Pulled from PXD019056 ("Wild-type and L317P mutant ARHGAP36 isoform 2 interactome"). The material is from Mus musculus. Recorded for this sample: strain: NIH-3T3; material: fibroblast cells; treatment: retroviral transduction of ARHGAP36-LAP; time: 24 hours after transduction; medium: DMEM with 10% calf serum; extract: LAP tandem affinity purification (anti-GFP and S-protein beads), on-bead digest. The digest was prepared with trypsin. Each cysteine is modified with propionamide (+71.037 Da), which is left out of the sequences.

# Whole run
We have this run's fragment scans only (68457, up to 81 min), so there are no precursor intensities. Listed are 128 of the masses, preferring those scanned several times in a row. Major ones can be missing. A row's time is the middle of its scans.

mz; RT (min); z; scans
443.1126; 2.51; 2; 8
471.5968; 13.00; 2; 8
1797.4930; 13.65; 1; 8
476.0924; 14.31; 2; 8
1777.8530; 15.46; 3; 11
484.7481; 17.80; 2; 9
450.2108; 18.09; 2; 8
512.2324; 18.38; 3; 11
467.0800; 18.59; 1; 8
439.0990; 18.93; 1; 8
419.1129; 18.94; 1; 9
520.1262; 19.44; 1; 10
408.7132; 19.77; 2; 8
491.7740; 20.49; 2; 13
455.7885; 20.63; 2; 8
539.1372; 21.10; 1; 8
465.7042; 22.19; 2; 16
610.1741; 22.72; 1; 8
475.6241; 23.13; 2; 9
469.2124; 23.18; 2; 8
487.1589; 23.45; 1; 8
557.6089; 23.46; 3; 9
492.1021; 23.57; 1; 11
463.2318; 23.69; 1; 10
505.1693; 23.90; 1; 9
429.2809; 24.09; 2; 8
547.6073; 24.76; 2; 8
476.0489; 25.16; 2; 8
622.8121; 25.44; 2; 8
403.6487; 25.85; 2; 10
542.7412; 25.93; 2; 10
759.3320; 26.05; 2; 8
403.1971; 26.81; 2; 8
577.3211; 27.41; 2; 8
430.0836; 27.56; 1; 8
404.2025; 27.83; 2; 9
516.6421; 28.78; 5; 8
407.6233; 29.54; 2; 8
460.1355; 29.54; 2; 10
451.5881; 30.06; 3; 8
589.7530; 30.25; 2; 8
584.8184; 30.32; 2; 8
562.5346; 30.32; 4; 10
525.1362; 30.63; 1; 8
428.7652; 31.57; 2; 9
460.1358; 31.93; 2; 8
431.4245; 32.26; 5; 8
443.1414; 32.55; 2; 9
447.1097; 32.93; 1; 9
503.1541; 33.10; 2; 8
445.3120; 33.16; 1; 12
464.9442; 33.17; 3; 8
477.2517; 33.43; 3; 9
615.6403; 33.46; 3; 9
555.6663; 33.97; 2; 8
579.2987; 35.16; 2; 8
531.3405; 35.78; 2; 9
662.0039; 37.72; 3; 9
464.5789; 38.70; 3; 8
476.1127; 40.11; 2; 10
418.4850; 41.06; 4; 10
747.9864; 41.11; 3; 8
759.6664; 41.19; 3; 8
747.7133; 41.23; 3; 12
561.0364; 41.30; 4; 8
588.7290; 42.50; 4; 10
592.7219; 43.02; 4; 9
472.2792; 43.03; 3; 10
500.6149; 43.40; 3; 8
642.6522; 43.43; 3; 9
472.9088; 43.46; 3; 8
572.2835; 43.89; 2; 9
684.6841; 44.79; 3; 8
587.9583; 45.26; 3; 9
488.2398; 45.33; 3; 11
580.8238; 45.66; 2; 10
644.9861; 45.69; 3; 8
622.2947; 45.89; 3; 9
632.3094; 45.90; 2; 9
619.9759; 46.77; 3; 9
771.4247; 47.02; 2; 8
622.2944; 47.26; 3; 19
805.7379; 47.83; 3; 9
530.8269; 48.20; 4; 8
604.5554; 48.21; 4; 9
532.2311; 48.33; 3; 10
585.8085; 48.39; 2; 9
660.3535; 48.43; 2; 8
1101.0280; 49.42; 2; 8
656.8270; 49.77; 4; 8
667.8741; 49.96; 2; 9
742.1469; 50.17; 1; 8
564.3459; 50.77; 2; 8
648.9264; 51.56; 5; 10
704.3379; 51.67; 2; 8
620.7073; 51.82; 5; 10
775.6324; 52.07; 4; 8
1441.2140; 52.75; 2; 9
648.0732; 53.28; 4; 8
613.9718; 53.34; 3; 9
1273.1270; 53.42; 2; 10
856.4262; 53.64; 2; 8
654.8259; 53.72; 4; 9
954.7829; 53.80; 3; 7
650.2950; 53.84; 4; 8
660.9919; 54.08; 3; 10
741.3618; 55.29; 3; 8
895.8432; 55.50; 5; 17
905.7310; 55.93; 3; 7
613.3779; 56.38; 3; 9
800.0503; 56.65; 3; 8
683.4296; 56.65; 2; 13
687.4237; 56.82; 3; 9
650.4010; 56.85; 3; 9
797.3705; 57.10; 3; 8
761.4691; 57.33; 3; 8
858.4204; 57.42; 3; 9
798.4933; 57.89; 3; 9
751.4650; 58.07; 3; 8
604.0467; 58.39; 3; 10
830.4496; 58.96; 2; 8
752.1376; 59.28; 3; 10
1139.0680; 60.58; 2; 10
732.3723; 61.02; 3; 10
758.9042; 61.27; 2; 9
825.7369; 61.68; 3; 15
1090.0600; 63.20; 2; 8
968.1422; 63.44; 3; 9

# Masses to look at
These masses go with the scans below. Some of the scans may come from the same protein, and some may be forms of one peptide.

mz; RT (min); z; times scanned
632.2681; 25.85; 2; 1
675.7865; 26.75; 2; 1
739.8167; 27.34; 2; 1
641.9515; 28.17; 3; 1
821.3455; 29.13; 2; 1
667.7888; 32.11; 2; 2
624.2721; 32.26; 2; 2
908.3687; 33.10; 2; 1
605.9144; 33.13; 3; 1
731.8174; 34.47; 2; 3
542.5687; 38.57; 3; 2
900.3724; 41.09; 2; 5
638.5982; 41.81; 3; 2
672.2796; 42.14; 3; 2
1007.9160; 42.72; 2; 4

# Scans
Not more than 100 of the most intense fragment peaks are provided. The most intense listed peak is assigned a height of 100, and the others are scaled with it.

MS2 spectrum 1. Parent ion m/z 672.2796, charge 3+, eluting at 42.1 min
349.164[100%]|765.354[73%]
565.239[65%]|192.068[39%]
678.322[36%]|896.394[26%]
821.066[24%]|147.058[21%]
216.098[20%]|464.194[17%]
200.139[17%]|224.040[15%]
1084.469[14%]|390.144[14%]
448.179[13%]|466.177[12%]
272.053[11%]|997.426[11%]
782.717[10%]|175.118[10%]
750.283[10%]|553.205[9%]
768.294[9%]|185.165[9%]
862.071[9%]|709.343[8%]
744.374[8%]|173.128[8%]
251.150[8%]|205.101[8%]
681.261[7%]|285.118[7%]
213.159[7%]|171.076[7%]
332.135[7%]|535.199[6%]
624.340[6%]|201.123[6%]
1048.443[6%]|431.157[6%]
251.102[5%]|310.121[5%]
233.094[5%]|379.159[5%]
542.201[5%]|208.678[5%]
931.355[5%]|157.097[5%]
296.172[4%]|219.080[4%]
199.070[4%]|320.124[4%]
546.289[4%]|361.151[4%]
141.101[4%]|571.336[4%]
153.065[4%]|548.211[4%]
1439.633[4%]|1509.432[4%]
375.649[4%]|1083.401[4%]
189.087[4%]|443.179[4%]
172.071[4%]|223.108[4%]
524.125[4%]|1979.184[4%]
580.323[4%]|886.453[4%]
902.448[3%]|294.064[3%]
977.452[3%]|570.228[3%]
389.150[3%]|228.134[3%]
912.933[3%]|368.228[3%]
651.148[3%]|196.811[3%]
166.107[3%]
Possible identities:
  TNCYQSYSTMSITDCR	0.99
Source protein: Ribonuclease pancreatic (RNASE1, P61823, Bos taurus), a common contaminant
Identified fragments:
* 171.076 = internal ST-H2O
* 173.128 = internal SI-CO
* 175.118 = y1
* 189.087 = internal ST
* 199.070 = b2-NH3
* 201.123 = internal SI
* 205.101 = internal TM-CO
* 216.098 = b2
* 219.080 = internal MS
* 223.108 = internal SY-CO
* 233.094 = internal TM
* 251.102 = internal SY
* 320.124 = internal STM
* 332.135 = y2-NH3
* 349.164 = y2
* 361.151 = internal YQS-H2O
* 379.159 = internal YQS
* 390.144 = b3
* 464.194 = y3
* 466.177 = internal CYQ
* 535.199 = b4-H2O
* 548.211 = y4-NH3
* 553.205 = b4
* 565.239 = y4
* 678.322 = y5
* 681.261 = b5
* 750.283 = b6-H2O
* 765.354 = y6
* 768.294 = b6
* 896.394 = y7
* 931.355 = b7
* 1084.469 = y9

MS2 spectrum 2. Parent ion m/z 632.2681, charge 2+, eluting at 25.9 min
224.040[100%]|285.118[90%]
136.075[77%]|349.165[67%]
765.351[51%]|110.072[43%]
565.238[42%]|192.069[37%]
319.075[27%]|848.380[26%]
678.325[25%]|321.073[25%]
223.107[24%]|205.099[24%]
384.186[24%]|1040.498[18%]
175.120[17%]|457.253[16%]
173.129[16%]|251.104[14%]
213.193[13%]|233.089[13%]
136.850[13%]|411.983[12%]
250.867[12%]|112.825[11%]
Relative to scan 1, the neutral mass is about 751.30 Da lighter. The peaks in common include scan 1's y1, y2, y4, y5 and y6.
Possible identities:
  YSTM[Oxidation]SITDCR	0.99
Source protein: Ribonuclease pancreatic (RNASE1, P61823, Bos taurus), a common contaminant
Identified fragments:
* 136.075 = immonium Y
* 175.120 = y1
* 223.107 = a2
* 233.089 = b2-H2O
* 251.104 = b2
* 349.165 = y2
* 565.238 = y4
* 678.325 = y5
* 765.351 = y6

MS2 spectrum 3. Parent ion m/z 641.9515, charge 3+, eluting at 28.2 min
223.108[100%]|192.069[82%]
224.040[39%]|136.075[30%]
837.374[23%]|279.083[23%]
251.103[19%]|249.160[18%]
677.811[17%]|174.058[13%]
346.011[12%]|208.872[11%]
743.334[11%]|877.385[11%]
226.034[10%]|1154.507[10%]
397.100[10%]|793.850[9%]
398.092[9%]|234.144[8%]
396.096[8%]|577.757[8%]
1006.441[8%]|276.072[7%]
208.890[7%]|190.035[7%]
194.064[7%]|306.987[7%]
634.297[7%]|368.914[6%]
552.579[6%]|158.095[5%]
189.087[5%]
Possible identities:
  SYSTMSITDCRETGSSK	0.90
Source protein: Ribonuclease pancreatic (RNASE1, P61823, Bos taurus), a common contaminant
Identified fragments:
* 136.075 = immonium Y
* 189.087 = internal ST
* 223.108 = a2
* 234.144 = y2
* 251.103 = b2
* 577.757 = y10(2+)
* 634.297 = y11(2+)
* 677.811 = y12(2+)
* 743.334 = y13(2+)
* 837.374 = y15(2+)
* 1154.507 = y10

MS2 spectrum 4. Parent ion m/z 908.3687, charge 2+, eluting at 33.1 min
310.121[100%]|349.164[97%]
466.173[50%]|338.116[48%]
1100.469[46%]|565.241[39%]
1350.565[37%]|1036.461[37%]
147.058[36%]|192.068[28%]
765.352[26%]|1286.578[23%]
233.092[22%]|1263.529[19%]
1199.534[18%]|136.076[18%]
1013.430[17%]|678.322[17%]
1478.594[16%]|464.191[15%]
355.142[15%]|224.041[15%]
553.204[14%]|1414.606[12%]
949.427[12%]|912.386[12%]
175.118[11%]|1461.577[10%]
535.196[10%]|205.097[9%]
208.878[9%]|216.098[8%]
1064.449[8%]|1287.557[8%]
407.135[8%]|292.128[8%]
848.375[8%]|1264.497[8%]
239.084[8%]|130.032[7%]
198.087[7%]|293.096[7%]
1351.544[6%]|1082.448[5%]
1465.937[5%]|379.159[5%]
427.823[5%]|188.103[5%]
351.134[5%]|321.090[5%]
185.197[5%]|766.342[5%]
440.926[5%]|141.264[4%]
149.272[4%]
Relative to scan 2, the neutral mass is about 552.20 Da heavier. Shared peaks include that scan's y1, y2, y4, y5 and y6.
Possible identities:
  CYQSYSTM[Oxidation]SITDCR	0.99
Source protein: Ribonuclease pancreatic (RNASE1, P61823, Bos taurus), a common contaminant
Identified fragments:
* 136.076 = immonium Y
* 147.058 = a1
* 175.118 = y1
* 188.103 = internal QS-CO
* 198.087 = internal QS-H2O
* 216.098 = internal QS
* 292.128 = internal YQ
* 310.121 = a2
* 338.116 = b2
* 349.164 = y2
* 379.159 = internal YQS
* 464.191 = y3
* 466.173 = b3
* 535.196 = b4-H2O
* 553.204 = b4
* 565.241 = y4
* 678.322 = y5
* 765.352 = y6
* 912.386 = y7
* 1013.430 = y8
* 1082.448 = y9-H2O
* 1100.469 = y9
* 1199.534 = y10-CH4SO
* 1263.529 = y10
* 1350.565 = y11

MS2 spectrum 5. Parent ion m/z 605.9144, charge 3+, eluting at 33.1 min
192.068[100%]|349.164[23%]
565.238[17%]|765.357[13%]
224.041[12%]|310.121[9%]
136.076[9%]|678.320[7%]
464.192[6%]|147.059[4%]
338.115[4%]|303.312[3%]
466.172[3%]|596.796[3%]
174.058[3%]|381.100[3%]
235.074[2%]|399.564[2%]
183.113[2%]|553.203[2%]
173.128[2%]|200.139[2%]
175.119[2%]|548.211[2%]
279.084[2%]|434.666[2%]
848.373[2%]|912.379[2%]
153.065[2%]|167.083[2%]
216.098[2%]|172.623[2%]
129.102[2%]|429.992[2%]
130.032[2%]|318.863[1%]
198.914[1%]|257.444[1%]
The same neutral mass as scan 4, in a different charge state and at about the same time. Recurring here: scan 4's b4, y1, y2, y3, y4, y5, y6 and y7.
Possible identities:
  CYQSYSTM[Oxidation]SITDCR	0.99
Source protein: Ribonuclease pancreatic (RNASE1, P61823, Bos taurus), a common contaminant
Identified fragments:
* 136.076 = immonium Y
* 147.059 = a1
* 175.119 = y1
* 310.121 = a2
* 338.115 = b2
* 349.164 = y2
* 464.192 = y3
* 466.172 = b3
* 548.211 = y4-NH3
* 553.203 = b4
* 565.238 = y4
* 678.320 = y5
* 765.357 = y6
* 912.379 = y7

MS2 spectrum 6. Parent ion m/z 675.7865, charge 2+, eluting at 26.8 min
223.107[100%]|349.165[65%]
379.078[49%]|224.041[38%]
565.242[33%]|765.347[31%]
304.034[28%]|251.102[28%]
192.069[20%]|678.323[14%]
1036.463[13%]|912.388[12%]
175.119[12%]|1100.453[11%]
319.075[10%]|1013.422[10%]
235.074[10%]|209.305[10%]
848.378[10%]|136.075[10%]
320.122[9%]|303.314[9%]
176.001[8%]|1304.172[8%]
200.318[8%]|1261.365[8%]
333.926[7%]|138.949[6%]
Relative to scan 2, this peptide measures about 87.04 Da heavier. The peaks in common include that scan's y1, y2, y4, y5 and y6.
Possible identities:
  SYSTM[Oxidation]SITDCR	0.99
Source protein: Ribonuclease pancreatic (RNASE1, P61823, Bos taurus), a common contaminant
Identified fragments:
* 136.075 = immonium Y
* 175.119 = y1
* 223.107 = a2
* 235.074 = internal M[Oxidation]S
* 251.102 = b2
* 320.122 = b3-H2O
* 349.165 = y2
* 565.242 = y4
* 678.323 = y5
* 765.347 = y6
* 912.388 = y7
* 1013.422 = y8
* 1100.453 = y9

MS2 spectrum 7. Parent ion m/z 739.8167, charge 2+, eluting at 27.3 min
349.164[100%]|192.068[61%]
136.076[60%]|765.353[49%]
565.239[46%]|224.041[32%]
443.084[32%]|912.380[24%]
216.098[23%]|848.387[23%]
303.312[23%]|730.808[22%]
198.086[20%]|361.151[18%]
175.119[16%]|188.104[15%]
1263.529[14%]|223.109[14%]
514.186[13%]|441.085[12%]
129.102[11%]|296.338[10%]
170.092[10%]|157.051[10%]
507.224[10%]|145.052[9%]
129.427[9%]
Relative to scan 6, this peptide measures about 128.06 Da heavier. Shared peaks include scan 6's y1, y2, y4, y6 and y7.
Possible identities:
  QSYSTM[Oxidation]SITDCR	0.99
Source protein: Ribonuclease pancreatic (RNASE1, P61823, Bos taurus), a common contaminant
Identified fragments:
* 136.076 = immonium Y
* 175.119 = y1
* 188.104 = a2
* 198.086 = b2-H2O
* 216.098 = b2
* 349.164 = y2
* 361.151 = b3-H2O
* 507.224 = y8(2+)
* 565.239 = y4
* 730.808 = p-H2O(2+)
* 765.353 = y6
* 848.387 = y7-CH4SO
* 912.380 = y7
* 1263.529 = y10

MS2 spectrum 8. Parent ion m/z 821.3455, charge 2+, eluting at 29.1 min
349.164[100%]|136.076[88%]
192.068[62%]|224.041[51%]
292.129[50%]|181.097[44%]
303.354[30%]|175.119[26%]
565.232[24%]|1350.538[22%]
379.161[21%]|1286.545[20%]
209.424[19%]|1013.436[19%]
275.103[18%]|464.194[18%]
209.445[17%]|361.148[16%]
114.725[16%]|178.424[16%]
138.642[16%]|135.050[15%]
Compared with scan 7, this peptide measures about 163.06 Da heavier. Recurring here: scan 7's y1, y2 and y4. Moved by the same mass: that scan's b2 to 379.161 (b3 here).
Possible identities:
  YQSYSTM[Oxidation]SITDCR	0.99
Source protein: Ribonuclease pancreatic (RNASE1, P61823, Bos taurus), a common contaminant
Identified fragments:
* 136.076 = immonium Y
* 175.119 = y1
* 275.103 = b2-NH3
* 292.129 = b2
* 349.164 = y2
* 361.148 = b3-H2O
* 379.161 = b3
* 464.194 = y3
* 565.232 = y4
* 1013.436 = y8

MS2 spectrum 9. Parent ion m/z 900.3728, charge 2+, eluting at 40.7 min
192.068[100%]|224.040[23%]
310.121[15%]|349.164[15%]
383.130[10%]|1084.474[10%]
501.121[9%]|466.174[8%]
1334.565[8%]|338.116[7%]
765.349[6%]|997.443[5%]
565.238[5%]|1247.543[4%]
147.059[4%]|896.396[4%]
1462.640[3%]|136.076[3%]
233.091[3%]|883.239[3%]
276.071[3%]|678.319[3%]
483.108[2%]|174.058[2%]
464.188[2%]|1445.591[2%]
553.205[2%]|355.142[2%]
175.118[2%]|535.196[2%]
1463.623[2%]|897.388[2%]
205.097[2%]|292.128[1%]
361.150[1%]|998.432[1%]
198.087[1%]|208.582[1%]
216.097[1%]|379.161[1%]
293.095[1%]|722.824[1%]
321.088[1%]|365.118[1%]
Against scan 5, this peptide measures about 15.99 Da lighter. Recurring here: scan 5's b3, b4, y1, y2, y3, y4, y5 and y6. Moved by the same mass: scan 5's y7 to 896.396.
Possible identities:
  CYQSYSTMSITDCR	0.99
Source protein: Ribonuclease pancreatic (RNASE1, P61823, Bos taurus), a common contaminant
Identified fragments:
* 136.076 = immonium Y
* 147.059 = a1
* 175.118 = y1
* 310.121 = a2
* 338.116 = b2
* 349.164 = y2
* 361.150 = internal YQS-H2O
* 379.161 = internal YQS
* 464.188 = y3
* 466.174 = b3
* 535.196 = b4-H2O
* 553.205 = b4
* 565.238 = y4
* 678.319 = y5
* 765.349 = y6
* 896.396 = y7
* 997.443 = y8
* 1084.474 = y9
* 1247.543 = y10
* 1334.565 = y11
* 1445.591 = y12-NH3
* 1462.640 = y12

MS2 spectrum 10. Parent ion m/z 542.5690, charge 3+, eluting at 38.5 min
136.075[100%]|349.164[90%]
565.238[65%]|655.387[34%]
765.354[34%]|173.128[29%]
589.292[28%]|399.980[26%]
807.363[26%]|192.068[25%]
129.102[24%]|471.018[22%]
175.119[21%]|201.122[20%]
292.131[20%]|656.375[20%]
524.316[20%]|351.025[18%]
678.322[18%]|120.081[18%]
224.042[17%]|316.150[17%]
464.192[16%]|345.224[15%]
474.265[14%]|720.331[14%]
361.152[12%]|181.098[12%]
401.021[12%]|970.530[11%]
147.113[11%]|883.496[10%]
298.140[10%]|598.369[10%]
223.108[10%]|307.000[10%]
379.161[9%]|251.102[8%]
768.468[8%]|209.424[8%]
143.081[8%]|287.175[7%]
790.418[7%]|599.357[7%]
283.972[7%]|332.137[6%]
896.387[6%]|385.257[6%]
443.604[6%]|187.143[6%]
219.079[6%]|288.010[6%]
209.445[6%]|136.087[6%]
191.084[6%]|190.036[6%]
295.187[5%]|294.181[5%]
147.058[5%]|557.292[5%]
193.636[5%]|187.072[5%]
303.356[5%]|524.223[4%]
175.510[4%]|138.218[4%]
Compared with scan 8, the neutral mass is about 15.99 Da lighter. Recurring here: that scan's b2, b3, y1, y2, y3 and y4.
Possible identities:
  YQSYSTMSITDCR	0.99
Source protein: Ribonuclease pancreatic (RNASE1, P61823, Bos taurus), a common contaminant
Identified fragments:
* 136.075 = immonium Y
* 175.119 = y1
* 292.131 = b2
* 332.137 = y2-NH3
* 349.164 = y2
* 361.152 = b3-H2O
* 379.161 = b3
* 464.192 = y3
* 565.238 = y4
* 678.322 = y5
* 765.354 = y6
* 896.387 = y7

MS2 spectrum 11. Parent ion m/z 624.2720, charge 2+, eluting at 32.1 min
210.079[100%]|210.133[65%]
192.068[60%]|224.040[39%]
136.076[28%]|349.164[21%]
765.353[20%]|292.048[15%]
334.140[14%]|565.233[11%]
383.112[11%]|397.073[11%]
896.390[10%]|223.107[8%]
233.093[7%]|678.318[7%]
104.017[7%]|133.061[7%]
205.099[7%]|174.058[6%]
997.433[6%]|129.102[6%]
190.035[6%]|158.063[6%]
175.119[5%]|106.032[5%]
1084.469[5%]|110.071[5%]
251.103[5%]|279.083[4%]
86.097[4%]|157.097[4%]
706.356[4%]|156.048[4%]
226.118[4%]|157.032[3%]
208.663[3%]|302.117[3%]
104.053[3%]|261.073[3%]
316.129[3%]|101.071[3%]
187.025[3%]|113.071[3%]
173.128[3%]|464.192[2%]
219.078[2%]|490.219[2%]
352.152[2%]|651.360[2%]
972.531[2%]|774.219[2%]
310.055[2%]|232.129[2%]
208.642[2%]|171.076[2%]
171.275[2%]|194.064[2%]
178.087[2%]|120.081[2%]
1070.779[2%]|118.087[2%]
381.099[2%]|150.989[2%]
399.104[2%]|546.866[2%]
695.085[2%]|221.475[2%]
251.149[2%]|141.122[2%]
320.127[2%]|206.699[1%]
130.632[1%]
Relative to scan 2, this peptide measures about 15.99 Da lighter. Shared peaks include that scan's b2, y1, y2, y4, y5 and y6.
Possible identities:
  YSTMSITDCR	0.99
Source protein: Ribonuclease pancreatic (RNASE1, P61823, Bos taurus), a common contaminant
Identified fragments:
* 86.097 = immonium L/I
* 104.053 = immonium M
* 136.076 = immonium Y
* 175.119 = y1
* 223.107 = a2
* 233.093 = b2-H2O
* 251.103 = b2
* 302.117 = internal STM-H2O
* 320.127 = internal STM
* 334.140 = b3-H2O
* 349.164 = y2
* 352.152 = b3
* 464.192 = y3
* 490.219 = y8-H2O(2+)
* 565.233 = y4
* 678.318 = y5
* 765.353 = y6
* 896.390 = y7
* 997.433 = y8
* 1084.469 = y9

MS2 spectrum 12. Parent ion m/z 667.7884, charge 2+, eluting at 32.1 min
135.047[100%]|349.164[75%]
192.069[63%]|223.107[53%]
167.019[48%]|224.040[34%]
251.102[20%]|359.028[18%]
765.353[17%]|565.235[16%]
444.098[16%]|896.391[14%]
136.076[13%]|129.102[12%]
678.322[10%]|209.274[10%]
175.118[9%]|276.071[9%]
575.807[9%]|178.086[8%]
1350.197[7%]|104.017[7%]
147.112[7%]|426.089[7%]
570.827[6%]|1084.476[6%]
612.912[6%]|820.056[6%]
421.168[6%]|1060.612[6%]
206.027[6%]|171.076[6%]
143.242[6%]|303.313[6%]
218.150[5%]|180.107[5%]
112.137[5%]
Compared with scan 6, this peptide measures about 16.00 Da lighter. The peaks in common include that scan's b2, y1, y2, y4, y5 and y6. Moved by the same mass: scan 6's y7 to 896.391, y9 to 1084.476.
Possible identities:
  SYSTMSITDCR	0.99
Source protein: Ribonuclease pancreatic (RNASE1, P61823, Bos taurus), a common contaminant
Identified fragments:
* 136.076 = immonium Y
* 175.118 = y1
* 223.107 = a2
* 251.102 = b2
* 349.164 = y2
* 421.168 = b4-H2O
* 565.235 = y4
* 678.322 = y5
* 765.353 = y6
* 896.391 = y7
* 1084.476 = y9

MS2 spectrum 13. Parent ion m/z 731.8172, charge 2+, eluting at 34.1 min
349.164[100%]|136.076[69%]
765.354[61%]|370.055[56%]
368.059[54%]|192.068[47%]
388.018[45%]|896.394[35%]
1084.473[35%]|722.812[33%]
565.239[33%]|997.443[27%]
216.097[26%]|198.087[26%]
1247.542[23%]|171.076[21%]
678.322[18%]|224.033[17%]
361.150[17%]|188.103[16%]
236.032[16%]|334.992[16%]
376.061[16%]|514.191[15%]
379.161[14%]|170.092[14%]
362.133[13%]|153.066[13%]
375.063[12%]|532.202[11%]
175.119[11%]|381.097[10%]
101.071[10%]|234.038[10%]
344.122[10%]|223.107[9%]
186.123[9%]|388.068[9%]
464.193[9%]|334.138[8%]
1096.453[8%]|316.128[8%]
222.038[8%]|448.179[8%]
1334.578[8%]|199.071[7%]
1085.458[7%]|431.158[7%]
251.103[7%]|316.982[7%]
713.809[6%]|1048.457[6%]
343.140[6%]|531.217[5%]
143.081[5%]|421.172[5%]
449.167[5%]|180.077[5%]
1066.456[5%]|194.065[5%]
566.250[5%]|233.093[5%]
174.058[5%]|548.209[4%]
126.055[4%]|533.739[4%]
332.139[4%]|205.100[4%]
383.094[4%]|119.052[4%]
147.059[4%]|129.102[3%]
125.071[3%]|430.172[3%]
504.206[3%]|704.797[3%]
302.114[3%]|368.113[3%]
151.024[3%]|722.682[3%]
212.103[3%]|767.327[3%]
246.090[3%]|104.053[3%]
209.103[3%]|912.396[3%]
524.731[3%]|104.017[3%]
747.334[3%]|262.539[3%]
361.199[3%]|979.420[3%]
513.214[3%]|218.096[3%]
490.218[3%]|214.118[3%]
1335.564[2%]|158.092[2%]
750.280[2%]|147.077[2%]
Compared with scan 7, the neutral mass is about 16.00 Da lighter. The peaks in common include scan 7's b2, y1, y2, y4 and y6. Moved by the same mass: scan 7's y7 to 896.394, y10 to 1247.542.
Possible identities:
  QSYSTMSITDCR	0.99
Source protein: Ribonuclease pancreatic (RNASE1, P61823, Bos taurus), a common contaminant
Identified fragments:
* 101.071 = a1
* 104.053 = immonium M
* 136.076 = immonium Y
* 158.092 = y1-NH3
* 175.119 = y1
* 188.103 = a2
* 198.087 = b2-H2O
* 199.071 = b2-NH3
* 205.100 = internal TM-CO
* 216.097 = b2
* 223.107 = internal SY-CO
* 233.093 = internal TM
* 251.103 = internal SY
* 332.139 = y2-NH3
* 349.164 = y2
* 361.150 = b3-H2O
* 362.133 = b3-NH3
* 379.161 = b3
* 448.179 = b4-H2O
* 449.167 = b4-NH3
* 464.193 = y3
* 490.218 = y8-H2O(2+)
* 533.739 = y9-H2O(2+)
* 548.209 = y4-NH3
* 565.239 = y4
* 678.322 = y5
* 722.812 = p-H2O(2+)
* 765.354 = y6
* 896.394 = y7
* 997.443 = y8
* 1066.456 = y9-H2O
* 1084.473 = y9
* 1096.453 = b10-H2O
* 1247.542 = y10
* 1334.578 = y11

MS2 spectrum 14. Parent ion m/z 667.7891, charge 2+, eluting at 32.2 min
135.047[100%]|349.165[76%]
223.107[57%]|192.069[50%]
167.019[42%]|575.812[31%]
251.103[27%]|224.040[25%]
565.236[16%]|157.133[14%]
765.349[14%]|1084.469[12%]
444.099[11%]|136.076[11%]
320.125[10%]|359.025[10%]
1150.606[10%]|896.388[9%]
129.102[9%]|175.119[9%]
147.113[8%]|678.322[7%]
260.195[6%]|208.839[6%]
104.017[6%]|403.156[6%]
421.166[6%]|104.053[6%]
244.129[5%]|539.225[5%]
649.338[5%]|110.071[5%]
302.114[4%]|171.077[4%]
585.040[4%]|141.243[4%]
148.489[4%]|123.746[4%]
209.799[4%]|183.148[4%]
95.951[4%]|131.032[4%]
The same precursor as scan 12 and at about the same time. The peaks in common include scan 12's b2, y1, y2, y4, y5, y6, y7 and y9.
Possible identities:
  SYSTMSITDCR	0.99
Source protein: Ribonuclease pancreatic (RNASE1, P61823, Bos taurus), a common contaminant
Identified fragments:
* 104.053 = immonium M
* 136.076 = immonium Y
* 175.119 = y1
* 223.107 = a2
* 251.103 = b2
* 320.125 = b3-H2O
* 349.165 = y2
* 421.166 = b4-H2O
* 565.236 = y4
* 678.322 = y5
* 765.349 = y6
* 896.388 = y7
* 1084.469 = y9

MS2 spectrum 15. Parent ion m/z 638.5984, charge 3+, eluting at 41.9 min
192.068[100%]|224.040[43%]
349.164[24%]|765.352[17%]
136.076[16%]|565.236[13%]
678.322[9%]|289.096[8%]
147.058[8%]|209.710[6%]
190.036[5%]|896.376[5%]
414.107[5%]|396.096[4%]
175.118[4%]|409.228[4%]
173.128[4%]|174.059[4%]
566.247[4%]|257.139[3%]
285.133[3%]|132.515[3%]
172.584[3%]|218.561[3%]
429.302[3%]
Against scan 1, this peptide measures about 101.04 Da lighter. The peaks in common include scan 1's y1, y2, y4, y5 and y6. Shifted by that mass: scan 1's b3 to 289.096 (b2 here).
Possible identities:
  NCYQSYSTMSITDCR	0.90
Source protein: Ribonuclease pancreatic (RNASE1, P61823, Bos taurus), a common contaminant
Identified fragments:
* 136.076 = immonium Y
* 175.118 = y1
* 289.096 = b2
* 349.164 = y2
* 565.236 = y4
* 678.322 = y5
* 765.352 = y6

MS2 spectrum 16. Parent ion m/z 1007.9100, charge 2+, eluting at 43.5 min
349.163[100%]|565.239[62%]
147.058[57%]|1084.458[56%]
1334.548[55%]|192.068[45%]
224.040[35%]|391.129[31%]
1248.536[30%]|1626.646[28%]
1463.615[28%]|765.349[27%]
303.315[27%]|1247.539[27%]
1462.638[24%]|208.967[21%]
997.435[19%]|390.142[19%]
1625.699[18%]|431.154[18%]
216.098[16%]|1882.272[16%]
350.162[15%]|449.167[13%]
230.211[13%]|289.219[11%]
The same neutral mass as scan 1, in a different charge state. The peaks in common include scan 1's b2, b3, y2, y4, y6 and y9.
Possible identities:
  TNCYQSYSTMSITDCR	0.90
Source protein: Ribonuclease pancreatic (RNASE1, P61823, Bos taurus), a common contaminant
Identified fragments:
* 216.098 = b2
* 349.163 = y2
* 390.142 = b3
* 391.129 = internal TDC
* 565.239 = y4
* 765.349 = y6
* 997.435 = y8
* 1084.458 = y9
* 1247.539 = y10
* 1248.536 = y10 13C
* 1334.548 = y11
* 1462.638 = y12
* 1625.699 = y13

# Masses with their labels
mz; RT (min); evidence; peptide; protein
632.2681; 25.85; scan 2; YSTM[Oxidation]SITDCR; RNASE1 of Bos taurus, a contaminant
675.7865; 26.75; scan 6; SYSTM[Oxidation]SITDCR; RNASE1 of Bos taurus, a contaminant
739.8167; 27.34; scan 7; QSYSTM[Oxidation]SITDCR; RNASE1 of Bos taurus, a contaminant
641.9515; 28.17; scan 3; SYSTMSITDCRETGSSK; RNASE1 of Bos taurus, a contaminant
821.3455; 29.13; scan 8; YQSYSTM[Oxidation]SITDCR; RNASE1 of Bos taurus, a contaminant
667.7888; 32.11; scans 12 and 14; SYSTMSITDCR; RNASE1 of Bos taurus, a contaminant
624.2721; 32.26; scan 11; YSTMSITDCR; RNASE1 of Bos taurus, a contaminant
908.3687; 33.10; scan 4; CYQSYSTM[Oxidation]SITDCR; RNASE1 of Bos taurus, a contaminant
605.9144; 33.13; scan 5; CYQSYSTM[Oxidation]SITDCR; RNASE1 of Bos taurus, a contaminant
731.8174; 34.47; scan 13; QSYSTMSITDCR; RNASE1 of Bos taurus, a contaminant
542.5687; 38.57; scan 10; YQSYSTMSITDCR; RNASE1 of Bos taurus, a contaminant
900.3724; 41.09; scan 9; CYQSYSTMSITDCR; RNASE1 of Bos taurus, a contaminant
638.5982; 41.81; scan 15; NCYQSYSTMSITDCR; RNASE1 of Bos taurus, a contaminant
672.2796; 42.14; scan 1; TNCYQSYSTMSITDCR; RNASE1 of Bos taurus, a contaminant
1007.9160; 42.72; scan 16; TNCYQSYSTMSITDCR; RNASE1 of Bos taurus, a contaminant

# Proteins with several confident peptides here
- Scans 1, 2, 3, 4, 5, 6, 7, 8, 9, 10, 11, 12, 13, 14, 15 and 16: 8 peptides of Ribonuclease pancreatic (RNASE1, P61823, Bos taurus), a common contaminant. These scans cover residues 96-117 of its 150 residues.